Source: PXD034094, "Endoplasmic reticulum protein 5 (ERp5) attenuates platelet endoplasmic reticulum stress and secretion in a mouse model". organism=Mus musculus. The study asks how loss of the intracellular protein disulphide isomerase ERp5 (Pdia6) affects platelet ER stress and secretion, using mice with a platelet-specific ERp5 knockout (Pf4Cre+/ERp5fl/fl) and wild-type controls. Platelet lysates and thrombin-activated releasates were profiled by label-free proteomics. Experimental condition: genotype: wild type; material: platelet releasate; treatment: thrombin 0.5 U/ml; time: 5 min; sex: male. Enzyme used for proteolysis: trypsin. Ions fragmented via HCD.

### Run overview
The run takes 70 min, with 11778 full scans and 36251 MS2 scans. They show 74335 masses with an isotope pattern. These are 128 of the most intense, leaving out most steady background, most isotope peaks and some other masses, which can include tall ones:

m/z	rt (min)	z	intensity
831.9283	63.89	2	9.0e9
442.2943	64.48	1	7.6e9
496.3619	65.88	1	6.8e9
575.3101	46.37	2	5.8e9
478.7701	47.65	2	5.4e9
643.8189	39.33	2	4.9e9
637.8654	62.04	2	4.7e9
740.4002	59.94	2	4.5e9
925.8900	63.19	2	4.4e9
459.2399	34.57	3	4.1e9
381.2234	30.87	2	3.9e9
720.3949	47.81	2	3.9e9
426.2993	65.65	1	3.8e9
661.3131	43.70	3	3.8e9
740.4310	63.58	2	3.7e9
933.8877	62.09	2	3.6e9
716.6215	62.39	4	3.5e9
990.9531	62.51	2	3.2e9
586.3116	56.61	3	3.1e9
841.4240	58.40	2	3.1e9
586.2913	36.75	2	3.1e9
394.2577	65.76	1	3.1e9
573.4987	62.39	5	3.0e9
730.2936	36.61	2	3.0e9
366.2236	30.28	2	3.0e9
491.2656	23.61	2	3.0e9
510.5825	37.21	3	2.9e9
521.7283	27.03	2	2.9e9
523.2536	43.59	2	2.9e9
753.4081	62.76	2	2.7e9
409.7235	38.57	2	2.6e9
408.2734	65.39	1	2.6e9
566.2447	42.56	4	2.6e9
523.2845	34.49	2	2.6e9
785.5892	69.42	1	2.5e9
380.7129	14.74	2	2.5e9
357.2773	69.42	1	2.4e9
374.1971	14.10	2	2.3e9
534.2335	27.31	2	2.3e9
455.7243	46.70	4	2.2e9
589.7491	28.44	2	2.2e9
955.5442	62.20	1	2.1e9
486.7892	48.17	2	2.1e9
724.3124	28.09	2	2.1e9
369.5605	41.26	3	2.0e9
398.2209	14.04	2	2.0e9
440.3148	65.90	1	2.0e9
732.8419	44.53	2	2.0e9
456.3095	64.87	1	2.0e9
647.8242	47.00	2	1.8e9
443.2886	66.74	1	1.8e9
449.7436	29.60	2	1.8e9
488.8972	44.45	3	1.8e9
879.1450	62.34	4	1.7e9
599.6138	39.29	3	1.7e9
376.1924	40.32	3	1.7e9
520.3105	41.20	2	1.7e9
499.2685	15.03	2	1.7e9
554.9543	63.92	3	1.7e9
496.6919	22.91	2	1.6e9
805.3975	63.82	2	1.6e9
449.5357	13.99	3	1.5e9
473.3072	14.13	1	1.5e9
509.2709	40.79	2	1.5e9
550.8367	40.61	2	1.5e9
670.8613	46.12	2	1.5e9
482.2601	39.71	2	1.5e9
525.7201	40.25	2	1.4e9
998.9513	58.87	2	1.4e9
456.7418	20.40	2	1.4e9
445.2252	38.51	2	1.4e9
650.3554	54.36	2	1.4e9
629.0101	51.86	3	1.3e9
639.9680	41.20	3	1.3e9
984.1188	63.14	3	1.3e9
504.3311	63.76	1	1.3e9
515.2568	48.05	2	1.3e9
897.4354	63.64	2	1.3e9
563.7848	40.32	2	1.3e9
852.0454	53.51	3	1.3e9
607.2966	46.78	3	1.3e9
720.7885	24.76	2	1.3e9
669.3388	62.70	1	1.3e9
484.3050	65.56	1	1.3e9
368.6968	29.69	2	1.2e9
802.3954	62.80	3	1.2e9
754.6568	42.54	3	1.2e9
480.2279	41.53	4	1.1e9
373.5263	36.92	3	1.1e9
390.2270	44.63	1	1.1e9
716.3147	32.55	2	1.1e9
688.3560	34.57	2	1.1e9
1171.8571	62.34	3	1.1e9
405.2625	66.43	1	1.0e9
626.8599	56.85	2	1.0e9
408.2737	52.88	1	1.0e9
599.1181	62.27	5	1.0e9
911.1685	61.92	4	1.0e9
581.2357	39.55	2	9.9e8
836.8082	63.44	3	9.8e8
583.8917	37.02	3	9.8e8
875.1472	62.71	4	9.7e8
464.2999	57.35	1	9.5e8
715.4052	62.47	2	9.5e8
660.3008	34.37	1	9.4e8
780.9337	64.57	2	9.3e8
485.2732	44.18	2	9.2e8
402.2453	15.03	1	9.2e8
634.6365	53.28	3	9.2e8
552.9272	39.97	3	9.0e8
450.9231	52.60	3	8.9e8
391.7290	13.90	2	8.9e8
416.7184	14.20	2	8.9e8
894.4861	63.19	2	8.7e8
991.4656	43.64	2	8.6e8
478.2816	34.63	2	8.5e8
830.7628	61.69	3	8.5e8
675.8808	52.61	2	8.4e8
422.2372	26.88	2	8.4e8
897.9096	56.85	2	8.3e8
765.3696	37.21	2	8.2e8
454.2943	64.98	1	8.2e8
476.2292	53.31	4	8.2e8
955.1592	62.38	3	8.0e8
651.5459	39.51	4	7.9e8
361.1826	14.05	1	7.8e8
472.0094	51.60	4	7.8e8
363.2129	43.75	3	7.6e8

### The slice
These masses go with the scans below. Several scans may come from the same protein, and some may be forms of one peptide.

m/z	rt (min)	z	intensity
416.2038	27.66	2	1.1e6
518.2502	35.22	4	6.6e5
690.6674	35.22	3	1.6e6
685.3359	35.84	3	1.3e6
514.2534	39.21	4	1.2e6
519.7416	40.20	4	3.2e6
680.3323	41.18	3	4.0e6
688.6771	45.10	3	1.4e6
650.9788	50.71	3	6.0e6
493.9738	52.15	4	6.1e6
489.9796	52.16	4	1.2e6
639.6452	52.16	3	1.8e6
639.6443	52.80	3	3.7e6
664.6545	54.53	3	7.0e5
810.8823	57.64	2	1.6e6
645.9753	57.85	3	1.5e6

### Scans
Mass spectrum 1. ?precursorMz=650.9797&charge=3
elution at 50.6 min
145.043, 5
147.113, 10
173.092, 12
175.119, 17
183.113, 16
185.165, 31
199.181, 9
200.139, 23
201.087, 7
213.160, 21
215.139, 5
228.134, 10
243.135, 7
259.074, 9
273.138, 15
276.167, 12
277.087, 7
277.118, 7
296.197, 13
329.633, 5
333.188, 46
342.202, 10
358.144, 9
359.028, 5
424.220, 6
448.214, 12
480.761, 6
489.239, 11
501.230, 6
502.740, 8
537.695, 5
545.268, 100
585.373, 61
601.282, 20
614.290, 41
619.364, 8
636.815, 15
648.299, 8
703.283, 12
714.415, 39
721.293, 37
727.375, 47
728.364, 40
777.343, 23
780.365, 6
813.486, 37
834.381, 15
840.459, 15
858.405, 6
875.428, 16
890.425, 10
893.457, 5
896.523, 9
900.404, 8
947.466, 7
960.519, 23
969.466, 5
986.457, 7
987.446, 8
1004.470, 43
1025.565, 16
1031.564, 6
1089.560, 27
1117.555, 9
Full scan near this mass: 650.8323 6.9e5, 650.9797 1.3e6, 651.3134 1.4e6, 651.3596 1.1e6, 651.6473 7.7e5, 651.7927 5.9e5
Leading candidate: NLKQEDFELLC(cam)P(ox)DGTR (0.70)
Peak assignments:
145.043, 5 (n/a)
147.113, 10 (n/a)
173.092, 12 (n/a)
175.119, 17 (y1)
183.113, 16 (n/a)
185.165, 31 (n/a)
199.181, 9 (n/a)
200.139, 23 (a2)
201.087, 7 (n/a)
213.160, 21 (n/a)
215.139, 5 (n/a)
228.134, 10 (b2)
243.135, 7 (n/a)
259.074, 9 (n/a)
273.138, 15 (n/a)
276.167, 12 (y2)
277.087, 7 (n/a)
277.118, 7 (n/a)
296.197, 13 (n/a)
329.633, 5 (n/a)
333.188, 46 (y3)
342.202, 10 (n/a)
358.144, 9 (n/a)
359.028, 5 (n/a)
424.220, 6 (n/a)
448.214, 12 (y4)
480.761, 6 (n/a)
489.239, 11 (n/a)
501.230, 6 (int. KQED)
502.740, 8 (b8^2)
537.695, 5 (n/a)
545.268, 100 (n/a)
585.373, 61 (n/a)
601.282, 20 (n/a)
614.290, 41 (n/a)
619.364, 8 (n/a)
636.815, 15 (n/a)
648.299, 8 (n/a)
703.283, 12 (y6-H2O)
714.415, 39 (n/a)
721.293, 37 (y6)
727.375, 47 (n/a)
728.364, 40 (b6)
777.343, 23 (n/a)
780.365, 6 (n/a)
813.486, 37 (n/a)
834.381, 15 (y7)
840.459, 15 (n/a)
858.405, 6 (b7-NH3)
875.428, 16 (b7)
890.425, 10 (n/a)
893.457, 5 (n/a)
896.523, 9 (n/a)
900.404, 8 (n/a)
947.466, 7 (y8)
960.519, 23 (n/a)
969.466, 5 (n/a)
986.457, 7 (b8-H2O)
987.446, 8 (b8-NH3)
1004.470, 43 (b8)
1025.565, 16 (n/a)
1031.564, 6 (n/a)
1089.560, 27 (a9)
1117.555, 9 (b9)

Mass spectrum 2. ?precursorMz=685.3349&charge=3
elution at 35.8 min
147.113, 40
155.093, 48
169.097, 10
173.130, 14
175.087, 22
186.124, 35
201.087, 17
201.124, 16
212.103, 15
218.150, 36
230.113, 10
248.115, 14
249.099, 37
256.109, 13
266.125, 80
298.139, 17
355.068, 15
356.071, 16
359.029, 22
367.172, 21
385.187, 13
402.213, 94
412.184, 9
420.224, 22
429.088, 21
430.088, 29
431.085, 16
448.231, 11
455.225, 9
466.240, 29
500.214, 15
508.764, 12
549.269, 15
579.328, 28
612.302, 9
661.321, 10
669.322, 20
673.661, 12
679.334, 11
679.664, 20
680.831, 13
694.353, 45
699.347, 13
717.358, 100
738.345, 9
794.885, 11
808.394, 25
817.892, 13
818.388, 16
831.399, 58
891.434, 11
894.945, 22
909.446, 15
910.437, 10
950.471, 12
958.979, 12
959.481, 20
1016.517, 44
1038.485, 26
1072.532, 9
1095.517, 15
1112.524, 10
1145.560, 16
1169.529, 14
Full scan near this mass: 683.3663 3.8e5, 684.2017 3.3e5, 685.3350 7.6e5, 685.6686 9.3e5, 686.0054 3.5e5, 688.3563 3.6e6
Leading candidate: HQTVLDNTEGKNPAEW(ox)AK (0.90)
Peak assignments:
147.113, 40 (y1)
155.093, 48 (n/a)
169.097, 10 (int. PA)
173.130, 14 (n/a)
175.087, 22 (b3-H2O^2)
186.124, 35 (int. GK)
201.087, 17 (int. AE)
201.124, 16 (y2-NH3)
212.103, 15 (int. NP)
218.150, 36 (y2)
230.113, 10 (int. QT)
248.115, 14 (b2-H2O)
249.099, 37 (b2-NH3)
256.109, 13 (n/a)
266.125, 80 (b2)
298.139, 17 (int. PAE)
355.068, 15 (n/a)
356.071, 16 (n/a)
359.029, 22 (n/a)
367.172, 21 (b3)
385.187, 13 (n/a)
402.213, 94 (y3-H2O)
412.184, 9 (int. NPAE)
420.224, 22 (y3)
429.088, 21 (n/a)
430.088, 29 (n/a)
431.085, 16 (n/a)
448.231, 11 (b4-H2O)
455.225, 9 (b8^2)
466.240, 29 (b4)
500.214, 15 (int. PAEW(ox))
508.764, 12 (y9^2)
549.269, 15 (y4)
579.328, 28 (b5)
612.302, 9 (b11^2)
661.321, 10 (n/a)
669.322, 20 (b12^2)
673.661, 12 (n/a)
679.334, 11 (precursor-H2O^3)
679.664, 20 (precursor-NH3^3)
680.831, 13 (y12^2)
694.353, 45 (b6)
699.347, 13 (y6-H2O)
717.358, 100 (y6)
738.345, 9 (y13^2)
794.885, 11 (y14^2)
808.394, 25 (b7)
817.892, 13 (b15^2)
818.388, 16 (b15^2 M+1)
831.399, 58 (y7)
891.434, 11 (b8-H2O)
894.945, 22 (y16^2)
909.446, 15 (b8)
910.437, 10 (n/a)
950.471, 12 (n/a)
958.979, 12 (y17^2)
959.481, 20 (y17^2 M+1)
1016.517, 44 (y9)
1038.485, 26 (b9)
1072.532, 9 (n/a)
1095.517, 15 (b10)
1112.524, 10 (n/a)
1145.560, 16 (y10)
1169.529, 14 (n/a)

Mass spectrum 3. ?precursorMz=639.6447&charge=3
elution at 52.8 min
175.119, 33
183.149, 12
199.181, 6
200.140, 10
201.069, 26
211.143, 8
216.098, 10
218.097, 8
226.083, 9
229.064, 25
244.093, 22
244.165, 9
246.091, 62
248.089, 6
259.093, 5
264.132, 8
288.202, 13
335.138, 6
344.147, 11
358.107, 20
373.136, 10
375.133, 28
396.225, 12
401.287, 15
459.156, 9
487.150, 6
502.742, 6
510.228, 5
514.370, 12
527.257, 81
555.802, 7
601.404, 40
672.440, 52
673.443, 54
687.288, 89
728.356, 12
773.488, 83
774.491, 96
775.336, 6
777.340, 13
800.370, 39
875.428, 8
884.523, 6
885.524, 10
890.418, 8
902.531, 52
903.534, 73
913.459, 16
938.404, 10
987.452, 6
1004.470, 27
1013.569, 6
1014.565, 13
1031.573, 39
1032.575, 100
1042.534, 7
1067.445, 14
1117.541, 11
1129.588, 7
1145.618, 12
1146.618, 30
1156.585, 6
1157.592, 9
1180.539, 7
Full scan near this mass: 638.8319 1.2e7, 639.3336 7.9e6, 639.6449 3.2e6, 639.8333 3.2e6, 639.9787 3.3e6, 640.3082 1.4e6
Leading candidate: NLKQEDFELLC(cam)PDGT(-h2o)R (0.20); else NLKQEDFELLC(cam)PD(-h2o)GTR (0.15)
The peaks do not settle the modification site.
Peak assignments (best match):
175.119, 33 (y1)
183.149, 12 (n/a)
199.181, 6 (n/a)
200.140, 10 (a2)
201.069, 26 (n/a)
211.143, 8 (n/a)
216.098, 10 (n/a)
218.097, 8 (n/a)
226.083, 9 (n/a)
229.064, 25 (n/a)
244.093, 22 (n/a)
244.165, 9 (n/a)
246.091, 62 (n/a)
248.089, 6 (n/a)
259.093, 5 (n/a)
264.132, 8 (y5^2)
288.202, 13 (n/a)
335.138, 6 (y6-H2O^2)
344.147, 11 (y6^2)
358.107, 20 (n/a)
373.136, 10 (int. QED)
375.133, 28 (n/a)
396.225, 12 (n/a)
401.287, 15 (n/a)
459.156, 9 (n/a)
487.150, 6 (n/a)
502.742, 6 (b8^2)
510.228, 5 (y5-NH3)
514.370, 12 (n/a)
527.257, 81 (y5)
555.802, 7 (n/a)
601.404, 40 (n/a)
672.440, 52 (n/a)
673.443, 54 (n/a)
687.288, 89 (y6)
728.356, 12 (b6)
773.488, 83 (n/a)
774.491, 96 (n/a)
775.336, 6 (n/a)
777.340, 13 (n/a)
800.370, 39 (y7)
875.428, 8 (b7)
884.523, 6 (n/a)
885.524, 10 (n/a)
890.418, 8 (n/a)
902.531, 52 (n/a)
903.534, 73 (n/a)
913.459, 16 (y8)
938.404, 10 (n/a)
987.452, 6 (b8-NH3)
1004.470, 27 (b8)
1013.569, 6 (n/a)
1014.565, 13 (n/a)
1031.573, 39 (n/a)
1032.575, 100 (n/a)
1042.534, 7 (n/a)
1067.445, 14 (n/a)
1117.541, 11 (b9)
1129.588, 7 (n/a)
1145.618, 12 (n/a)
1146.618, 30 (n/a)
1156.585, 6 (n/a)
1157.592, 9 (n/a)
1180.539, 7 (n/a)

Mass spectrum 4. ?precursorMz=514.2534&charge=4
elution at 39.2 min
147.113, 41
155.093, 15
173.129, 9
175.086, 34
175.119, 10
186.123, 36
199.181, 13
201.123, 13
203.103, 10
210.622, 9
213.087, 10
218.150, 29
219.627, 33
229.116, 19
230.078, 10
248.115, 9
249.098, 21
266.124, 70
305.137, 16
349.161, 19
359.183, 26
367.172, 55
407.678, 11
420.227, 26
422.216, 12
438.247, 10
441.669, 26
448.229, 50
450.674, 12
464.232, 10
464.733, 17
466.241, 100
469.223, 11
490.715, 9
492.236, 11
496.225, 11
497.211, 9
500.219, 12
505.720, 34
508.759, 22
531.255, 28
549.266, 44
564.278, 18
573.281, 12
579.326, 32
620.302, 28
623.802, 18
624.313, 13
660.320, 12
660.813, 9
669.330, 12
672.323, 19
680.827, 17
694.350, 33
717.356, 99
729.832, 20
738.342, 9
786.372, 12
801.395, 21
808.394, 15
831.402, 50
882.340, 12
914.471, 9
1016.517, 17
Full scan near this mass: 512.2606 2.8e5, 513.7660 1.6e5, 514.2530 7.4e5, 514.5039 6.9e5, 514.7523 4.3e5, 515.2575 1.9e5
Same neutral mass as scan 2, at another charge, but 3 min later. The peaks in common include that scan's y3, y4, y6, y7, y9, y9^2, y12^2 and y13^2.
Leading candidate: HQTVLDNTEGKNPAEW(ox)AK (0.90)
Peak assignments:
147.113, 41 (y1)
155.093, 15 (n/a)
173.129, 9 (n/a)
175.086, 34 (b3-H2O^2)
175.119, 10 (n/a)
186.123, 36 (int. GK)
199.181, 13 (n/a)
201.123, 13 (y2-NH3)
203.103, 10 (n/a)
210.622, 9 (n/a)
213.087, 10 (n/a)
218.150, 29 (y2)
219.627, 33 (n/a)
229.116, 19 (int. LD)
230.078, 10 (int. DN)
248.115, 9 (b2-H2O)
249.098, 21 (b2-NH3)
266.124, 70 (b2)
305.137, 16 (n/a)
349.161, 19 (b3-H2O)
359.183, 26 (y6^2)
367.172, 55 (b3)
407.678, 11 (n/a)
420.227, 26 (y3)
422.216, 12 (n/a)
438.247, 10 (a4)
441.669, 26 (n/a)
448.229, 50 (b4-H2O)
450.674, 12 (n/a)
464.232, 10 (n/a)
464.733, 17 (n/a)
466.241, 100 (b4)
469.223, 11 (n/a)
490.715, 9 (n/a)
492.236, 11 (n/a)
496.225, 11 (n/a)
497.211, 9 (n/a)
500.219, 12 (n/a)
505.720, 34 (n/a)
508.759, 22 (y9^2)
531.255, 28 (y4-H2O)
549.266, 44 (y4)
564.278, 18 (y10-H2O^2)
573.281, 12 (y10^2)
579.326, 32 (b5)
620.302, 28 (y5)
623.802, 18 (y11^2)
624.313, 13 (n/a)
660.320, 12 (b12-H2O^2)
660.813, 9 (b12-NH3^2)
669.330, 12 (b12^2)
672.323, 19 (n/a)
680.827, 17 (y12^2)
694.350, 33 (b6)
717.356, 99 (y6)
729.832, 20 (y13-NH3^2)
738.342, 9 (y13^2)
786.372, 12 (y14-NH3^2)
801.395, 21 (n/a)
808.394, 15 (b7)
831.402, 50 (y7)
882.340, 12 (n/a)
914.471, 9 (n/a)
1016.517, 17 (y9)

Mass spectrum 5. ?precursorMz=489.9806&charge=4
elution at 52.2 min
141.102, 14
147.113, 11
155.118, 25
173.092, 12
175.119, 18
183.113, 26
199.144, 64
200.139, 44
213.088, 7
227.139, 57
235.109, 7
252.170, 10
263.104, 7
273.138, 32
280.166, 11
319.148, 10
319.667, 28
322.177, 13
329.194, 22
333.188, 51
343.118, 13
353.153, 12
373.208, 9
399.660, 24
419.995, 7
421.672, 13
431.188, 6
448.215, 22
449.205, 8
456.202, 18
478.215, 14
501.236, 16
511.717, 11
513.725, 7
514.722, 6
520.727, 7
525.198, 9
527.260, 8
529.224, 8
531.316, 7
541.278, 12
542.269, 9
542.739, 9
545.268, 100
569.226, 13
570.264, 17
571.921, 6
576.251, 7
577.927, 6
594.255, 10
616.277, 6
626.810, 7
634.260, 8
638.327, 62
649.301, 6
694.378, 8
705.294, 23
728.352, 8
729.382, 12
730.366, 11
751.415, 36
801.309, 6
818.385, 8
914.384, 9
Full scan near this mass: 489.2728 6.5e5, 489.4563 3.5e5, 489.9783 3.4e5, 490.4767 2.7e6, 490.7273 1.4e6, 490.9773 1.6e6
Leading candidate: NLKQEDFELLC(cam)PDGTR plus a sodium ion in place of a proton (+21.982 Da), site not determined (0.90)
Peak assignments:
141.102, 14 (n/a)
147.113, 11 (n/a)
155.118, 25 (n/a)
173.092, 12 (n/a)
175.119, 18 (y1)
183.113, 26 (n/a)
199.144, 64 (n/a)
200.139, 44 (a2)
213.088, 7 (n/a)
227.139, 57 (n/a)
235.109, 7 (n/a)
252.170, 10 (n/a)
263.104, 7 (n/a)
273.138, 32 (y5^2)
280.166, 11 (n/a)
319.148, 10 (n/a)
319.667, 28 (n/a)
322.177, 13 (n/a)
329.194, 22 (n/a)
333.188, 51 (y3)
343.118, 13 (n/a)
353.153, 12 (y6^2)
373.208, 9 (n/a)
399.660, 24 (n/a)
419.995, 7 (n/a)
421.672, 13 (n/a)
431.188, 6 (y4-NH3)
448.215, 22 (y4)
449.205, 8 (n/a)
456.202, 18 (n/a)
478.215, 14 (n/a)
501.236, 16 (n/a)
511.717, 11 (n/a)
513.725, 7 (b8^2)
514.722, 6 (n/a)
520.727, 7 (n/a)
525.198, 9 (n/a)
527.260, 8 (y5-H2O)
529.224, 8 (n/a)
531.316, 7 (n/a)
541.278, 12 (n/a)
542.269, 9 (n/a)
542.739, 9 (n/a)
545.268, 100 (y5)
569.226, 13 (n/a)
570.264, 17 (b9^2)
571.921, 6 (n/a)
576.251, 7 (n/a)
577.927, 6 (n/a)
594.255, 10 (n/a)
616.277, 6 (n/a)
626.810, 7 (b10^2)
634.260, 8 (n/a)
638.327, 62 (n/a)
649.301, 6 (n/a)
694.378, 8 (n/a)
705.294, 23 (y6)
728.352, 8 (b6)
729.382, 12 (n/a)
730.366, 11 (n/a)
751.415, 36 (n/a)
801.309, 6 (n/a)
818.385, 8 (y7)
914.384, 9 (n/a)

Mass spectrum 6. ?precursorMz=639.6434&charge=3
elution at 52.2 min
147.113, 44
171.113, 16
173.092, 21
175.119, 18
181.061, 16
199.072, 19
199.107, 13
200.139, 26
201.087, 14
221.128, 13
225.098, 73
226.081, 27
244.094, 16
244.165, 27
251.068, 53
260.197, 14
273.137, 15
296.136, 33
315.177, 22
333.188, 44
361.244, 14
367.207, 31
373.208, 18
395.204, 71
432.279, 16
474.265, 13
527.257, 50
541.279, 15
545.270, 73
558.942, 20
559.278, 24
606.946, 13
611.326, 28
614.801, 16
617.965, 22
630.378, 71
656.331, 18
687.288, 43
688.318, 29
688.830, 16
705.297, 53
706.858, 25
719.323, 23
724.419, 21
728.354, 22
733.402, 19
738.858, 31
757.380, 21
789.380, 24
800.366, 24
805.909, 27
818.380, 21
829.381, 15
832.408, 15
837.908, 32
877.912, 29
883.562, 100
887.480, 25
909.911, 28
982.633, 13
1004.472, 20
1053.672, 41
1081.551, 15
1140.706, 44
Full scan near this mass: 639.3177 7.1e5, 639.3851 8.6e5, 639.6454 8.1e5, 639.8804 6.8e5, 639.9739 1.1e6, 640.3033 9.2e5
Leading candidate: NLKQEDFELLC(cam)PD(-h2o)GTR (0.25); else NLKQEDFELLC(cam)PDGT(-h2o)R (0.05)
The peaks do not settle the modification site.
Peak assignments (best match):
147.113, 44 (n/a)
171.113, 16 (n/a)
173.092, 21 (n/a)
175.119, 18 (y1)
181.061, 16 (n/a)
199.072, 19 (n/a)
199.107, 13 (n/a)
200.139, 26 (a2)
201.087, 14 (n/a)
221.128, 13 (n/a)
225.098, 73 (n/a)
226.081, 27 (n/a)
244.094, 16 (n/a)
244.165, 27 (n/a)
251.068, 53 (n/a)
260.197, 14 (n/a)
273.137, 15 (n/a)
296.136, 33 (n/a)
315.177, 22 (y3-H2O)
333.188, 44 (y3)
361.244, 14 (n/a)
367.207, 31 (n/a)
373.208, 18 (n/a)
395.204, 71 (n/a)
432.279, 16 (n/a)
474.265, 13 (n/a)
527.257, 50 (y5)
541.279, 15 (n/a)
545.270, 73 (n/a)
558.942, 20 (n/a)
559.278, 24 (b9^2)
606.946, 13 (n/a)
611.326, 28 (n/a)
614.801, 16 (n/a)
617.965, 22 (n/a)
630.378, 71 (n/a)
656.331, 18 (n/a)
687.288, 43 (y6)
688.318, 29 (n/a)
688.830, 16 (n/a)
705.297, 53 (n/a)
706.858, 25 (n/a)
719.323, 23 (n/a)
724.419, 21 (n/a)
728.354, 22 (b6)
733.402, 19 (n/a)
738.858, 31 (n/a)
757.380, 21 (n/a)
789.380, 24 (n/a)
800.366, 24 (y7)
805.909, 27 (n/a)
818.380, 21 (n/a)
829.381, 15 (n/a)
832.408, 15 (n/a)
837.908, 32 (n/a)
877.912, 29 (n/a)
883.562, 100 (n/a)
887.480, 25 (n/a)
909.911, 28 (n/a)
982.633, 13 (n/a)
1004.472, 20 (b8)
1053.672, 41 (n/a)
1081.551, 15 (n/a)
1140.706, 44 (n/a)

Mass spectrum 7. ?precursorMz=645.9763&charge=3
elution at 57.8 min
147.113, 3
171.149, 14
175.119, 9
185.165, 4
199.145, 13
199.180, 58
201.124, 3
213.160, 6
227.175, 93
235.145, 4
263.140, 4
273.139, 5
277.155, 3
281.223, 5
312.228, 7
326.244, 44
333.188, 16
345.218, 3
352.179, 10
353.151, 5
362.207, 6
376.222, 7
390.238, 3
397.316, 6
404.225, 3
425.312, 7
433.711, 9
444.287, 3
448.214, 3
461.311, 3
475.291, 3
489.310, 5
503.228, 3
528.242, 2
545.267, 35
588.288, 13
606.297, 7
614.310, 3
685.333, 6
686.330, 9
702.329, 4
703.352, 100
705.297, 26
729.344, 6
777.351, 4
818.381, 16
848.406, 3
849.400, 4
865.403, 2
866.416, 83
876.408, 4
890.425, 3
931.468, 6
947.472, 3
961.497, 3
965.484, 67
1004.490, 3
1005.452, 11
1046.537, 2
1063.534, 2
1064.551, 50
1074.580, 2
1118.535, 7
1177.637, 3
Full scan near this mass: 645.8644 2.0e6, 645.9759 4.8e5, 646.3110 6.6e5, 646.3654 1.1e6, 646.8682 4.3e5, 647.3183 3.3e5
Relative to scan 5, this peptide measures about 20.99 Da lighter. The peaks in common include scan 5's y1, y3, y4, y5, y5^2, y6, y6^2 and y7. Shifted by that mass, divided by the ion's charge: scan 5's b8^2 to 503.228.
Leading candidate: N(deam)LKQEDFELLC(cam)PDGTR (0.75); else NLKQ(deam)EDFELLC(cam)PDGTR (0.25)
The peaks do not settle the modification site.
Peak assignments (best match):
147.113, 3 (n/a)
171.149, 14 (n/a)
175.119, 9 (y1)
185.165, 4 (n/a)
199.145, 13 (n/a)
199.180, 58 (n/a)
201.124, 3 (a2)
213.160, 6 (n/a)
227.175, 93 (n/a)
235.145, 4 (n/a)
263.140, 4 (n/a)
273.139, 5 (y5^2)
277.155, 3 (n/a)
281.223, 5 (n/a)
312.228, 7 (n/a)
326.244, 44 (n/a)
333.188, 16 (y3)
345.218, 3 (n/a)
352.179, 10 (n/a)
353.151, 5 (y6^2)
362.207, 6 (n/a)
376.222, 7 (n/a)
390.238, 3 (n/a)
397.316, 6 (n/a)
404.225, 3 (n/a)
425.312, 7 (n/a)
433.711, 9 (n/a)
444.287, 3 (n/a)
448.214, 3 (y4)
461.311, 3 (n/a)
475.291, 3 (n/a)
489.310, 5 (n/a)
503.228, 3 (b8^2)
528.242, 2 (y5-NH3)
545.267, 35 (y5)
588.288, 13 (n/a)
606.297, 7 (n/a)
614.310, 3 (b5)
685.333, 6 (n/a)
686.330, 9 (n/a)
702.329, 4 (n/a)
703.352, 100 (n/a)
705.297, 26 (y6)
729.344, 6 (b6)
777.351, 4 (n/a)
818.381, 16 (y7)
848.406, 3 (n/a)
849.400, 4 (n/a)
865.403, 2 (n/a)
866.416, 83 (n/a)
876.408, 4 (b7)
890.425, 3 (n/a)
931.468, 6 (y8)
947.472, 3 (n/a)
961.497, 3 (n/a)
965.484, 67 (n/a)
1004.490, 3 (n/a)
1005.452, 11 (b8)
1046.537, 2 (n/a)
1063.534, 2 (n/a)
1064.551, 50 (n/a)
1074.580, 2 (n/a)
1118.535, 7 (b9)
1177.637, 3 (n/a)

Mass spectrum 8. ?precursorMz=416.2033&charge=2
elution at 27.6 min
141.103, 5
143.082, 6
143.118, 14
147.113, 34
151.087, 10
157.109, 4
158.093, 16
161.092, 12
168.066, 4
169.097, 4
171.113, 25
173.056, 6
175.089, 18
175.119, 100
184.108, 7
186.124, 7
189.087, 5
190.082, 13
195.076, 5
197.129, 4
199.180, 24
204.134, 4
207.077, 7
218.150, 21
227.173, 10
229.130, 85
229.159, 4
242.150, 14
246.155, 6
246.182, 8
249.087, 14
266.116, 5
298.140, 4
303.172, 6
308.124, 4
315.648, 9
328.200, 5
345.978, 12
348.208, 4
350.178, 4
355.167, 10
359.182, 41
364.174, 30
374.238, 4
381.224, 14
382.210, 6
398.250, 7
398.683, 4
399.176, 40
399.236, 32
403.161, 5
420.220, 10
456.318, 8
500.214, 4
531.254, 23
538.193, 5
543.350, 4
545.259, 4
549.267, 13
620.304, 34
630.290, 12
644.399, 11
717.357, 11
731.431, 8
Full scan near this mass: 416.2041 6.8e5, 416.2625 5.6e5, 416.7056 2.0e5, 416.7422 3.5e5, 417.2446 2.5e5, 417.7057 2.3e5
Against scan 2, the neutral mass is about 1222.59 Da lighter. Recurring here: that scan's y1, y2, y3, y4 and y6.
Leading candidate: NPAEW(ox)AK (0.90)
Peak assignments:
141.103, 5 (n/a)
143.082, 6 (n/a)
143.118, 14 (n/a)
147.113, 34 (y1)
151.087, 10 (n/a)
157.109, 4 (n/a)
158.093, 16 (n/a)
161.092, 12 (n/a)
168.066, 4 (n/a)
169.097, 4 (n/a)
171.113, 25 (n/a)
173.056, 6 (n/a)
175.089, 18 (n/a)
175.119, 100 (n/a)
184.108, 7 (a2)
186.124, 7 (n/a)
189.087, 5 (n/a)
190.082, 13 (n/a)
195.076, 5 (b2-NH3)
197.129, 4 (n/a)
199.180, 24 (n/a)
204.134, 4 (n/a)
207.077, 7 (n/a)
218.150, 21 (y2)
227.173, 10 (n/a)
229.130, 85 (n/a)
229.159, 4 (n/a)
242.150, 14 (n/a)
246.155, 6 (n/a)
246.182, 8 (n/a)
249.087, 14 (n/a)
266.116, 5 (b3-NH3)
298.140, 4 (int. PAE)
303.172, 6 (n/a)
308.124, 4 (n/a)
315.648, 9 (n/a)
328.200, 5 (n/a)
345.978, 12 (n/a)
348.208, 4 (n/a)
350.178, 4 (y6-H2O^2)
355.167, 10 (n/a)
359.182, 41 (y6^2)
364.174, 30 (n/a)
374.238, 4 (n/a)
381.224, 14 (n/a)
382.210, 6 (n/a)
398.250, 7 (n/a)
398.683, 4 (n/a)
399.176, 40 (n/a)
399.236, 32 (n/a)
403.161, 5 (int. AEW(ox))
420.220, 10 (y3)
456.318, 8 (n/a)
500.214, 4 (int. PAEW(ox))
531.254, 23 (y4-H2O)
538.193, 5 (n/a)
543.350, 4 (n/a)
545.259, 4 (n/a)
549.267, 13 (y4)
620.304, 34 (y5)
630.290, 12 (n/a)
644.399, 11 (n/a)
717.357, 11 (y6)
731.431, 8 (n/a)

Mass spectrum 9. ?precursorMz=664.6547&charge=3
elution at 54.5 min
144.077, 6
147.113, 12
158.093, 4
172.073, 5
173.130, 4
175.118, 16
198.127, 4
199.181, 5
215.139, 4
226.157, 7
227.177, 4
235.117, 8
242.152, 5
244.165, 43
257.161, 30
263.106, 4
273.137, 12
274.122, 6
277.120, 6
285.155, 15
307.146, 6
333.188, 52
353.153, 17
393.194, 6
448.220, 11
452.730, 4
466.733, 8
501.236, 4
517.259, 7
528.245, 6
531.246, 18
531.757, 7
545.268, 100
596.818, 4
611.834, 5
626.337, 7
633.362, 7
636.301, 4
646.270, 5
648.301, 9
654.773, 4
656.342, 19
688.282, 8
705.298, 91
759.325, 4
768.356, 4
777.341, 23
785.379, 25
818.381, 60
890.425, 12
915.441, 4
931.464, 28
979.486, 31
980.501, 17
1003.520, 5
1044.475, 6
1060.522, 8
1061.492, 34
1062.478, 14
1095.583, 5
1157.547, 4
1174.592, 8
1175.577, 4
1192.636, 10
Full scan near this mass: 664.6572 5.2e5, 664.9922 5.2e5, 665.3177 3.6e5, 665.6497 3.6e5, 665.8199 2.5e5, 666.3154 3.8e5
Relative to scan 5, this peptide measures about 35.05 Da heavier. Recurring here: scan 5's y1, y3, y4, y5, y5^2, y6, y6^2 and y7. Moved by the same mass, divided by the ion's charge: that scan's b8^2 to 531.246.
Leading candidate: (cam)-NLKQEDFELLC(cam)PDGTR (0.85)
Peak assignments:
144.077, 6 (a1)
147.113, 12 (n/a)
158.093, 4 (y1-NH3)
172.073, 5 (b1)
173.130, 4 (n/a)
175.118, 16 (y1)
198.127, 4 (b3-H2O^2)
199.181, 5 (int. LL-CO)
215.139, 4 (n/a)
226.157, 7 (n/a)
227.177, 4 (int. LL)
235.117, 8 (n/a)
242.152, 5 (n/a)
244.165, 43 (n/a)
257.161, 30 (a2)
263.106, 4 (n/a)
273.137, 12 (y5^2)
274.122, 6 (int. LC(cam))
277.120, 6 (int. FE)
285.155, 15 (b2)
307.146, 6 (n/a)
333.188, 52 (y3)
353.153, 17 (y6^2)
393.194, 6 (b6^2)
448.220, 11 (y4)
452.730, 4 (n/a)
466.733, 8 (b7^2)
501.236, 4 (n/a)
517.259, 7 (n/a)
528.245, 6 (y5-NH3)
531.246, 18 (b8^2)
531.757, 7 (n/a)
545.268, 100 (y5)
596.818, 4 (n/a)
611.834, 5 (n/a)
626.337, 7 (n/a)
633.362, 7 (n/a)
636.301, 4 (n/a)
646.270, 5 (n/a)
648.301, 9 (n/a)
654.773, 4 (n/a)
656.342, 19 (n/a)
688.282, 8 (y6-NH3)
705.298, 91 (y6)
759.325, 4 (n/a)
768.356, 4 (b6-NH3)
777.341, 23 (n/a)
785.379, 25 (b6)
818.381, 60 (y7)
890.425, 12 (n/a)
915.441, 4 (n/a)
931.464, 28 (y8)
979.486, 31 (n/a)
980.501, 17 (n/a)
1003.520, 5 (n/a)
1044.475, 6 (b8-NH3)
1060.522, 8 (y9)
1061.492, 34 (b8)
1062.478, 14 (n/a)
1095.583, 5 (n/a)
1157.547, 4 (b9-NH3)
1174.592, 8 (n/a)
1175.577, 4 (n/a)
1192.636, 10 (n/a)

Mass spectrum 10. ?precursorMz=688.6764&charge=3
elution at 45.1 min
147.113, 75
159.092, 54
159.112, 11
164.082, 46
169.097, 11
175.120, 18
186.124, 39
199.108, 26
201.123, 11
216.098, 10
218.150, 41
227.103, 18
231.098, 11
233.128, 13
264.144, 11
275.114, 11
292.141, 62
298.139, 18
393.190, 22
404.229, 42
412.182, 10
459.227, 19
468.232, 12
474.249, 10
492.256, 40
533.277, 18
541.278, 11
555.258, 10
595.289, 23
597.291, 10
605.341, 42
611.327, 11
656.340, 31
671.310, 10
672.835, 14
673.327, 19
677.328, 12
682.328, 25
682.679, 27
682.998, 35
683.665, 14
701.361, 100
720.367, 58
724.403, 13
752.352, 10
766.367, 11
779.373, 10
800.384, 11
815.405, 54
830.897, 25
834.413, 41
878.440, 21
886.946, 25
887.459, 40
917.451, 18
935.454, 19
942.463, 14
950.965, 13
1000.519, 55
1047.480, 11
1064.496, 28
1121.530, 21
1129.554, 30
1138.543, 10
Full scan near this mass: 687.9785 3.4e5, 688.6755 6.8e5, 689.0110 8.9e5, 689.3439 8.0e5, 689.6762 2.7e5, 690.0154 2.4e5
Leading candidate: (+26)-HQTVLDNTEGKNPAEWAK (0.70)
Peak assignments:
147.113, 75 (y1)
159.092, 54 (imm W)
159.112, 11 (n/a)
164.082, 46 (b1)
169.097, 11 (int. PA)
175.120, 18 (n/a)
186.124, 39 (int. GK)
199.108, 26 (n/a)
201.123, 11 (y2-NH3)
216.098, 10 (int. NT)
218.150, 41 (y2)
227.103, 18 (n/a)
231.098, 11 (int. TE)
233.128, 13 (n/a)
264.144, 11 (a2)
275.114, 11 (b2-NH3)
292.141, 62 (b2)
298.139, 18 (int. PAE)
393.190, 22 (b3)
404.229, 42 (y3)
412.182, 10 (int. NPAE)
459.227, 19 (b8-H2O^2)
468.232, 12 (b8^2)
474.249, 10 (b4-H2O)
492.256, 40 (b4)
533.277, 18 (y4)
541.278, 11 (n/a)
555.258, 10 (int. PAEWA)
595.289, 23 (n/a)
597.291, 10 (n/a)
605.341, 42 (b5)
611.327, 11 (n/a)
656.340, 31 (n/a)
671.310, 10 (n/a)
672.835, 14 (y12^2)
673.327, 19 (b12-H2O^2)
677.328, 12 (n/a)
682.328, 25 (b12^2)
682.679, 27 (precursor-H2O^3)
682.998, 35 (precursor-NH3^3)
683.665, 14 (n/a)
701.361, 100 (y6)
720.367, 58 (b6)
724.403, 13 (n/a)
752.352, 10 (n/a)
766.367, 11 (n/a)
779.373, 10 (n/a)
800.384, 11 (n/a)
815.405, 54 (y7)
830.897, 25 (b15^2)
834.413, 41 (b7)
878.440, 21 (y16-NH3^2)
886.946, 25 (y16^2)
887.459, 40 (n/a)
917.451, 18 (b8-H2O)
935.454, 19 (b8)
942.463, 14 (y17-NH3^2)
950.965, 13 (y17^2)
1000.519, 55 (y9)
1047.480, 11 (b9-NH3)
1064.496, 28 (b9)
1121.530, 21 (b10)
1129.554, 30 (y10)
1138.543, 10 (n/a)

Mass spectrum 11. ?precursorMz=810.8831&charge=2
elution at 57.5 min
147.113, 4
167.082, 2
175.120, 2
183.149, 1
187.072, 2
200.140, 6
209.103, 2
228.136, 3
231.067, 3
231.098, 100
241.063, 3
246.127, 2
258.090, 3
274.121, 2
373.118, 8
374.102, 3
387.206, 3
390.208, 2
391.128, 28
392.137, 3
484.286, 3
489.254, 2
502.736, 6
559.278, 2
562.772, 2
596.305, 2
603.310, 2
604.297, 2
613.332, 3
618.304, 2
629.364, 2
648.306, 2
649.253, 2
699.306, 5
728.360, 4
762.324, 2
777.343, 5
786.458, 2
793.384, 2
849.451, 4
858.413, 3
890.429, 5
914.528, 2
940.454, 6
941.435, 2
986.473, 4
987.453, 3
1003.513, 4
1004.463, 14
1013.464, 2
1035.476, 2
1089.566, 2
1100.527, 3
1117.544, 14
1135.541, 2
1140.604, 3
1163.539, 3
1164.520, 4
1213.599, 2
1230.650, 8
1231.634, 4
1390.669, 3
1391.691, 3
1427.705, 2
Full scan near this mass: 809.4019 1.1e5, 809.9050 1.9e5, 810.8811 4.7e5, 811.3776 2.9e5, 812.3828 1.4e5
Leading candidate: NLKQEDFELLC(cam)PD (0.99)
Peak assignments:
147.113, 4 (n/a)
167.082, 2 (n/a)
175.120, 2 (n/a)
183.149, 1 (n/a)
187.072, 2 (n/a)
200.140, 6 (a2)
209.103, 2 (n/a)
228.136, 3 (b2)
231.067, 3 (n/a)
231.098, 100 (y2)
241.063, 3 (n/a)
246.127, 2 (int. LC(cam)-CO)
258.090, 3 (int. C(cam)P)
274.121, 2 (int. LC(cam))
373.118, 8 (y3-H2O)
374.102, 3 (n/a)
387.206, 3 (int. LLC(cam))
390.208, 2 (n/a)
391.128, 28 (y3)
392.137, 3 (n/a)
484.286, 3 (b4)
489.254, 2 (n/a)
502.736, 6 (b8^2)
559.278, 2 (b9^2)
562.772, 2 (n/a)
596.305, 2 (b5-NH3)
603.310, 2 (n/a)
604.297, 2 (n/a)
613.332, 3 (b5)
618.304, 2 (n/a)
629.364, 2 (n/a)
648.306, 2 (n/a)
649.253, 2 (n/a)
699.306, 5 (n/a)
728.360, 4 (b6)
762.324, 2 (n/a)
777.343, 5 (n/a)
786.458, 2 (n/a)
793.384, 2 (n/a)
849.451, 4 (n/a)
858.413, 3 (b7-NH3)
890.429, 5 (n/a)
914.528, 2 (n/a)
940.454, 6 (n/a)
941.435, 2 (n/a)
986.473, 4 (b8-H2O)
987.453, 3 (b8-NH3)
1003.513, 4 (n/a)
1004.463, 14 (b8)
1013.464, 2 (n/a)
1035.476, 2 (n/a)
1089.566, 2 (n/a)
1100.527, 3 (b9-NH3)
1117.544, 14 (b9)
1135.541, 2 (n/a)
1140.604, 3 (n/a)
1163.539, 3 (n/a)
1164.520, 4 (n/a)
1213.599, 2 (b10-NH3)
1230.650, 8 (b10)
1231.634, 4 (n/a)
1390.669, 3 (b11)
1391.691, 3 (n/a)
1427.705, 2 (n/a)

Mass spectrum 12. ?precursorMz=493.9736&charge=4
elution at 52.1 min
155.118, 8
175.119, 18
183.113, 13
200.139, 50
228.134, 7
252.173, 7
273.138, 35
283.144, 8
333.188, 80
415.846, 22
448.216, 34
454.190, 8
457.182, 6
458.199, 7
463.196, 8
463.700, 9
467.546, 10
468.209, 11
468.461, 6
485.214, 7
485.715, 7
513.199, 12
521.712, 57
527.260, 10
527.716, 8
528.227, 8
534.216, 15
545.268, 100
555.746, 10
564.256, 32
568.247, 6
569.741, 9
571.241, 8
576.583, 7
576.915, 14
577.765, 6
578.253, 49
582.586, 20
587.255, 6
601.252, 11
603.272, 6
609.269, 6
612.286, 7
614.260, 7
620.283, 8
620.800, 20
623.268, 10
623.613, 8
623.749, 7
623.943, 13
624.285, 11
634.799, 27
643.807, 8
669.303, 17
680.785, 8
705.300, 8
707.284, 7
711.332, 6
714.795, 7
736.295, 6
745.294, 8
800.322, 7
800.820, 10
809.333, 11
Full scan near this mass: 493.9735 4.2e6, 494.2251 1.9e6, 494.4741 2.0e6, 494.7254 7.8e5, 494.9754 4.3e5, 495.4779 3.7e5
Against scan 9, the neutral mass is about 19.08 Da lighter. Shared peaks include scan 9's y1, y3, y4, y5, y5^2 and y6. Moved by the same mass, divided by the ion's charge: that scan's b8^2 to 521.712.
Leading candidate: NLKQEDFELLC(cam)PDGTR, carrying a calcium ion in place of two protons (+37.947 Da) at an undetermined site (0.90)
Peak assignments:
155.118, 8 (n/a)
175.119, 18 (y1)
183.113, 13 (n/a)
200.139, 50 (a2)
228.134, 7 (b2)
252.173, 7 (n/a)
273.138, 35 (y5^2)
283.144, 8 (n/a)
333.188, 80 (y3)
415.846, 22 (n/a)
448.216, 34 (y4)
454.190, 8 (n/a)
457.182, 6 (n/a)
458.199, 7 (n/a)
463.196, 8 (n/a)
463.700, 9 (n/a)
467.546, 10 (n/a)
468.209, 11 (n/a)
468.461, 6 (n/a)
485.214, 7 (n/a)
485.715, 7 (n/a)
513.199, 12 (b8-NH3^2)
521.712, 57 (b8^2)
527.260, 10 (y5-H2O)
527.716, 8 (n/a)
528.227, 8 (n/a)
534.216, 15 (n/a)
545.268, 100 (y5)
555.746, 10 (n/a)
564.256, 32 (n/a)
568.247, 6 (n/a)
569.741, 9 (b9-NH3^2)
571.241, 8 (n/a)
576.583, 7 (n/a)
576.915, 14 (n/a)
577.765, 6 (n/a)
578.253, 49 (b9^2)
582.586, 20 (y14^3)
587.255, 6 (n/a)
601.252, 11 (n/a)
603.272, 6 (n/a)
609.269, 6 (n/a)
612.286, 7 (n/a)
614.260, 7 (y10-H2O^2)
620.283, 8 (y15^3)
620.800, 20 (n/a)
623.268, 10 (y10^2)
623.613, 8 (n/a)
623.749, 7 (n/a)
623.943, 13 (n/a)
624.285, 11 (n/a)
634.799, 27 (b10^2)
643.807, 8 (n/a)
669.303, 17 (n/a)
680.785, 8 (y11^2)
705.300, 8 (y6)
707.284, 7 (n/a)
711.332, 6 (b6-NH3)
714.795, 7 (n/a)
736.295, 6 (y12-H2O^2)
745.294, 8 (y12^2)
800.322, 7 (y13-H2O^2)
800.820, 10 (y13-NH3^2)
809.333, 11 (y13^2)

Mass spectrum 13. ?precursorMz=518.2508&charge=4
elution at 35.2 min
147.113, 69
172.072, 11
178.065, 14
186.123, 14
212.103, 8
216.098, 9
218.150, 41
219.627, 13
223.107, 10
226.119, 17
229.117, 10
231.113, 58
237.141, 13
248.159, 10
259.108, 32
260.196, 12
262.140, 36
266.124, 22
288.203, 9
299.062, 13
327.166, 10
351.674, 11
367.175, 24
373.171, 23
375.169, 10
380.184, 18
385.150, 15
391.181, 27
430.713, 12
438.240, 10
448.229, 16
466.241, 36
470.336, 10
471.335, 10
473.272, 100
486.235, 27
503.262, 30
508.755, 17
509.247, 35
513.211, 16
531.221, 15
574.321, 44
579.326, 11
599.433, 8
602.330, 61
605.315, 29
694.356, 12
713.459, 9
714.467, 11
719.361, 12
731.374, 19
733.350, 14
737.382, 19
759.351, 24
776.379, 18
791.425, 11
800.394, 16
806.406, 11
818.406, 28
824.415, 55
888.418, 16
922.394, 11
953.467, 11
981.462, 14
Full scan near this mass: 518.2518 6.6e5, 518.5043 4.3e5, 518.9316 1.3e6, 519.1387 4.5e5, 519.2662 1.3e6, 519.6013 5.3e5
Leading candidate: HQTVLDNTEGKNPAEW(diox)AK (0.35)
Peak assignments:
147.113, 69 (y1)
172.072, 11 (n/a)
178.065, 14 (n/a)
186.123, 14 (n/a)
212.103, 8 (n/a)
216.098, 9 (n/a)
218.150, 41 (y2)
219.627, 13 (n/a)
223.107, 10 (n/a)
226.119, 17 (n/a)
229.117, 10 (n/a)
231.113, 58 (n/a)
237.141, 13 (n/a)
248.159, 10 (n/a)
259.108, 32 (n/a)
260.196, 12 (n/a)
262.140, 36 (n/a)
266.124, 22 (b2)
288.203, 9 (n/a)
299.062, 13 (n/a)
327.166, 10 (n/a)
351.674, 11 (n/a)
367.175, 24 (b3)
373.171, 23 (n/a)
375.169, 10 (n/a)
380.184, 18 (n/a)
385.150, 15 (n/a)
391.181, 27 (n/a)
430.713, 12 (n/a)
438.240, 10 (n/a)
448.229, 16 (b4-H2O)
466.241, 36 (b4)
470.336, 10 (n/a)
471.335, 10 (n/a)
473.272, 100 (n/a)
486.235, 27 (n/a)
503.262, 30 (n/a)
508.755, 17 (n/a)
509.247, 35 (n/a)
513.211, 16 (n/a)
531.221, 15 (n/a)
574.321, 44 (n/a)
579.326, 11 (b5)
599.433, 8 (n/a)
602.330, 61 (n/a)
605.315, 29 (n/a)
694.356, 12 (b6)
713.459, 9 (n/a)
714.467, 11 (n/a)
719.361, 12 (n/a)
731.374, 19 (n/a)
733.350, 14 (y6)
737.382, 19 (n/a)
759.351, 24 (n/a)
776.379, 18 (n/a)
791.425, 11 (n/a)
800.394, 16 (n/a)
806.406, 11 (n/a)
818.406, 28 (n/a)
824.415, 55 (n/a)
888.418, 16 (n/a)
922.394, 11 (n/a)
953.467, 11 (n/a)
981.462, 14 (n/a)

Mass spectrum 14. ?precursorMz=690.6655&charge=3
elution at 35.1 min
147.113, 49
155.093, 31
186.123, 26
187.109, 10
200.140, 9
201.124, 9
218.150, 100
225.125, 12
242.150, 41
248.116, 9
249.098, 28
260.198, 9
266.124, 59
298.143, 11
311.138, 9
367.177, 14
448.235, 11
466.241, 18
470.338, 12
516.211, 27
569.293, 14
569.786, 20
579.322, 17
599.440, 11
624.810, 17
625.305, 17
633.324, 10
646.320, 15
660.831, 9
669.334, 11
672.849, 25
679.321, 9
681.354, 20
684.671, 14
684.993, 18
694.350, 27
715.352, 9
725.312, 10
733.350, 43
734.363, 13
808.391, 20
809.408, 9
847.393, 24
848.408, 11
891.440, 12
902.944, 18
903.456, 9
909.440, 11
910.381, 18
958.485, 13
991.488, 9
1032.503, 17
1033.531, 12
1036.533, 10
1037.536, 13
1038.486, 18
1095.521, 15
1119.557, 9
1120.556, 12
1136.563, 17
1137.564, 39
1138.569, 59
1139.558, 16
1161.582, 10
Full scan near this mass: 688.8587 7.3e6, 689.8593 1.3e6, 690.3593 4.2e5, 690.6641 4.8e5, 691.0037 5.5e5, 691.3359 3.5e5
Relative to scan 4, the neutral mass is about 15.99 Da heavier. The peaks in common include that scan's b3, b4, b5, b6, b7, b12^2, y1 and y2. Shifted by that mass: scan 4's y6 to 733.350, y7 to 847.393, y9 to 1032.503.
Leading candidate: HQTVLDNTEGKNPAEW(diox)AK (0.85)
Peak assignments:
147.113, 49 (y1)
155.093, 31 (n/a)
186.123, 26 (int. GK)
187.109, 10 (n/a)
200.140, 9 (y2-H2O)
201.124, 9 (y2-NH3)
218.150, 100 (y2)
225.125, 12 (n/a)
242.150, 41 (n/a)
248.116, 9 (b2-H2O)
249.098, 28 (b2-NH3)
260.198, 9 (n/a)
266.124, 59 (b2)
298.143, 11 (n/a)
311.138, 9 (n/a)
367.177, 14 (b3)
448.235, 11 (b4-H2O)
466.241, 18 (b4)
470.338, 12 (n/a)
516.211, 27 (int. PAEW(diox))
569.293, 14 (n/a)
569.786, 20 (n/a)
579.322, 17 (b5)
599.440, 11 (n/a)
624.810, 17 (n/a)
625.305, 17 (n/a)
633.324, 10 (n/a)
646.320, 15 (n/a)
660.831, 9 (n/a)
669.334, 11 (b12^2)
672.849, 25 (n/a)
679.321, 9 (n/a)
681.354, 20 (n/a)
684.671, 14 (precursor-H2O^3)
684.993, 18 (precursor-NH3^3)
694.350, 27 (b6)
715.352, 9 (n/a)
725.312, 10 (n/a)
733.350, 43 (y6)
734.363, 13 (n/a)
808.391, 20 (b7)
809.408, 9 (n/a)
847.393, 24 (y7)
848.408, 11 (n/a)
891.440, 12 (b8-H2O)
902.944, 18 (y16^2)
903.456, 9 (n/a)
909.440, 11 (b8)
910.381, 18 (n/a)
958.485, 13 (n/a)
991.488, 9 (n/a)
1032.503, 17 (y9)
1033.531, 12 (n/a)
1036.533, 10 (n/a)
1037.536, 13 (n/a)
1038.486, 18 (b9)
1095.521, 15 (b10)
1119.557, 9 (n/a)
1120.556, 12 (n/a)
1136.563, 17 (n/a)
1137.564, 39 (n/a)
1138.569, 59 (n/a)
1139.558, 16 (n/a)
1161.582, 10 (n/a)

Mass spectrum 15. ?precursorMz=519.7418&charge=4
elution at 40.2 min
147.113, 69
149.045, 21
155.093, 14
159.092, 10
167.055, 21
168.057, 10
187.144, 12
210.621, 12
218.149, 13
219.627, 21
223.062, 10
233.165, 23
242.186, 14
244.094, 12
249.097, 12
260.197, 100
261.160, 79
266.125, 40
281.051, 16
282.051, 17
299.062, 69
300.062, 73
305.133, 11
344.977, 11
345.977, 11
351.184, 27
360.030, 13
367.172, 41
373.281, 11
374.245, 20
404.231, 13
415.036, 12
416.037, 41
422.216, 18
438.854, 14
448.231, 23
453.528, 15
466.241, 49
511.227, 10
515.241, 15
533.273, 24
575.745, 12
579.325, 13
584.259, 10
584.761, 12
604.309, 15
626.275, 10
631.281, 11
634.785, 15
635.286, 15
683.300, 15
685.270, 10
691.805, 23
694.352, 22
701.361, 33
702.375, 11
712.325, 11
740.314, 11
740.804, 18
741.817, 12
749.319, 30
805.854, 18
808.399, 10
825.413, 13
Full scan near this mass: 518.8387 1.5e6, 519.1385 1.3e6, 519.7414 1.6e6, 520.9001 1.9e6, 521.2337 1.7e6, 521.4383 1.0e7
Against scan 14, this peptide measures about 5.96 Da heavier. Shared peaks include that scan's b2, b3, b4, b5, b6, b7, y1 and y2.
Leading candidate: HQTVLDNTEGKNPAEWAK with a calcium ion in place of two protons (+37.947 Da) (unlocalised) (0.90)
Peak assignments:
147.113, 69 (y1)
149.045, 21 (n/a)
155.093, 14 (n/a)
159.092, 10 (imm W)
167.055, 21 (n/a)
168.057, 10 (n/a)
187.144, 12 (n/a)
210.621, 12 (n/a)
218.149, 13 (y2)
219.627, 21 (n/a)
223.062, 10 (n/a)
233.165, 23 (n/a)
242.186, 14 (n/a)
244.094, 12 (n/a)
249.097, 12 (b2-NH3)
260.197, 100 (n/a)
261.160, 79 (n/a)
266.125, 40 (b2)
281.051, 16 (n/a)
282.051, 17 (n/a)
299.062, 69 (n/a)
300.062, 73 (n/a)
305.133, 11 (n/a)
344.977, 11 (n/a)
345.977, 11 (n/a)
351.184, 27 (y6^2)
360.030, 13 (n/a)
367.172, 41 (b3)
373.281, 11 (n/a)
374.245, 20 (n/a)
404.231, 13 (y3)
415.036, 12 (n/a)
416.037, 41 (n/a)
422.216, 18 (n/a)
438.854, 14 (n/a)
448.231, 23 (b4-H2O)
453.528, 15 (n/a)
466.241, 49 (b4)
511.227, 10 (n/a)
515.241, 15 (n/a)
533.273, 24 (y4)
575.745, 12 (y10-NH3^2)
579.325, 13 (b5)
584.259, 10 (y10^2)
584.761, 12 (y10^2 M+1)
604.309, 15 (y5)
626.275, 10 (y11-NH3^2)
631.281, 11 (b11^2)
634.785, 15 (y11^2)
635.286, 15 (y11^2 M+1)
683.300, 15 (n/a)
685.270, 10 (n/a)
691.805, 23 (y12^2)
694.352, 22 (b6)
701.361, 33 (y6)
702.375, 11 (n/a)
712.325, 11 (n/a)
740.314, 11 (y13-H2O^2)
740.804, 18 (y13-NH3^2)
741.817, 12 (n/a)
749.319, 30 (y13^2)
805.854, 18 (y14^2)
808.399, 10 (b7)
825.413, 13 (n/a)

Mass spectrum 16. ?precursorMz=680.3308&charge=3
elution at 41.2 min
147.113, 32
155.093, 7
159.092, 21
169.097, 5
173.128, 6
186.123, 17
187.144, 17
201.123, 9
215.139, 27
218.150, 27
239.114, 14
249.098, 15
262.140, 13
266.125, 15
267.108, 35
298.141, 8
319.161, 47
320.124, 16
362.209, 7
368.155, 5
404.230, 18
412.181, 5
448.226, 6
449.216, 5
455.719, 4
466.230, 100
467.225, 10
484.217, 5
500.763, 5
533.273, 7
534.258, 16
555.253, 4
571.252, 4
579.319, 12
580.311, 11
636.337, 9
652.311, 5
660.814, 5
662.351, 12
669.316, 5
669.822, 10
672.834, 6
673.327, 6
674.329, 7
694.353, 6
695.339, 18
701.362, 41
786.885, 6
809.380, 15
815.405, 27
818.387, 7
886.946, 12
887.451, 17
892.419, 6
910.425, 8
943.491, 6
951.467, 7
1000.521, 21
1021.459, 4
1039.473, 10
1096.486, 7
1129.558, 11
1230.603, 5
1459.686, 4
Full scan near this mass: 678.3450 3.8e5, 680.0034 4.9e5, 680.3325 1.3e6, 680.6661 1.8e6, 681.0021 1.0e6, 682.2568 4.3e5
Compared with scan 2, the neutral mass is about 15.01 Da lighter. Shared peaks include that scan's y1 and y2. Moved by the same mass, divided by the ion's charge: that scan's y17^2 to 951.467.
Leading candidate: HQ(deam)TVLDNTEGKNPAEWAK (0.95)
Peak assignments:
147.113, 32 (y1)
155.093, 7 (n/a)
159.092, 21 (imm W)
169.097, 5 (int. PA)
173.128, 6 (n/a)
186.123, 17 (int. GK)
187.144, 17 (n/a)
201.123, 9 (y2-NH3)
215.139, 27 (n/a)
218.150, 27 (y2)
239.114, 14 (a2)
249.098, 15 (b2-H2O)
262.140, 13 (n/a)
266.125, 15 (n/a)
267.108, 35 (b2)
298.141, 8 (int. PAE)
319.161, 47 (n/a)
320.124, 16 (n/a)
362.209, 7 (n/a)
368.155, 5 (b3)
404.230, 18 (y3)
412.181, 5 (int. NPAE)
448.226, 6 (n/a)
449.216, 5 (b4-H2O)
455.719, 4 (b8^2)
466.230, 100 (n/a)
467.225, 10 (b4)
484.217, 5 (int. PAEW)
500.763, 5 (y9^2)
533.273, 7 (y4)
534.258, 16 (n/a)
555.253, 4 (int. PAEWA)
571.252, 4 (n/a)
579.319, 12 (n/a)
580.311, 11 (b5)
636.337, 9 (n/a)
652.311, 5 (n/a)
660.814, 5 (b12-H2O^2)
662.351, 12 (n/a)
669.316, 5 (n/a)
669.822, 10 (b12^2)
672.834, 6 (y12^2)
673.327, 6 (n/a)
674.329, 7 (precursor-H2O^3)
694.353, 6 (n/a)
695.339, 18 (b6)
701.362, 41 (y6)
786.885, 6 (y14^2)
809.380, 15 (b7)
815.405, 27 (y7)
818.387, 7 (b15^2)
886.946, 12 (y16^2)
887.451, 17 (y16^2 M+1)
892.419, 6 (b8-H2O)
910.425, 8 (b8)
943.491, 6 (y8)
951.467, 7 (y17^2)
1000.521, 21 (y9)
1021.459, 4 (b9-H2O)
1039.473, 10 (b9)
1096.486, 7 (b10)
1129.558, 11 (y10)
1230.603, 5 (y11)
1459.686, 4 (y13)

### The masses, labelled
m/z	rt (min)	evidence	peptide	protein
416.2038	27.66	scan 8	NPAEW(ox)AK	Tf
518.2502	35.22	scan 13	HQTVLDNTEGKNPAEW(diox)AK (only a guess)	Tf, if the peptide is right
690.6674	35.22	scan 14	HQTVLDNTEGKNPAEW(diox)AK	Tf
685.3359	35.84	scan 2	HQTVLDNTEGKNPAEW(ox)AK	Tf
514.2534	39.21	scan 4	HQTVLDNTEGKNPAEW(ox)AK	Tf
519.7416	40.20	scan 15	HQTVLDNTEGKNPAEWAK with a calcium ion in place of two protons (+37.947 Da) (unlocalised)	Tf
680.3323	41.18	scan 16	HQ(deam)TVLDNTEGKNPAEWAK	Tf
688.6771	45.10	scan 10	(+26)-HQTVLDNTEGKNPAEWAK (uncertain)	Tf, if the peptide is right
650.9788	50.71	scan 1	NLKQEDFELLC(cam)P(ox)DGTR (uncertain)	Tf, if the peptide is right
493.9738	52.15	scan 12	NLKQEDFELLC(cam)PDGTR, carrying a calcium ion in place of two protons (+37.947 Da) at an undetermined site	Tf
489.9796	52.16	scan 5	NLKQEDFELLC(cam)PDGTR with a sodium ion in place of a proton (+21.982 Da) (unlocalised)	Tf
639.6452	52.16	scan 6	NLKQEDFELLC(cam)PD(-h2o)GTR (only a guess)	Tf, if the peptide is right
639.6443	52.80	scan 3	NLKQEDFELLC(cam)PDGT(-h2o)R (only a guess)	Tf, if the peptide is right
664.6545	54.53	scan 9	(cam)-NLKQEDFELLC(cam)PDGTR	Tf
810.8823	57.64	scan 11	NLKQEDFELLC(cam)PD	Tf
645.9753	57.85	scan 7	N(deam)LKQEDFELLC(cam)PDGTR (site uncertain)	Tf

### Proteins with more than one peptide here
- Scans 2, 4, 5, 7, 8, 9, 11, 12, 14, 15 and 16: 4 peptides of Serotransferrin (Tf, Q921I1). These scans cover residues 555-588 of its 697 residues. Scans 1, 3, 6, 10 and 13 may belong here too.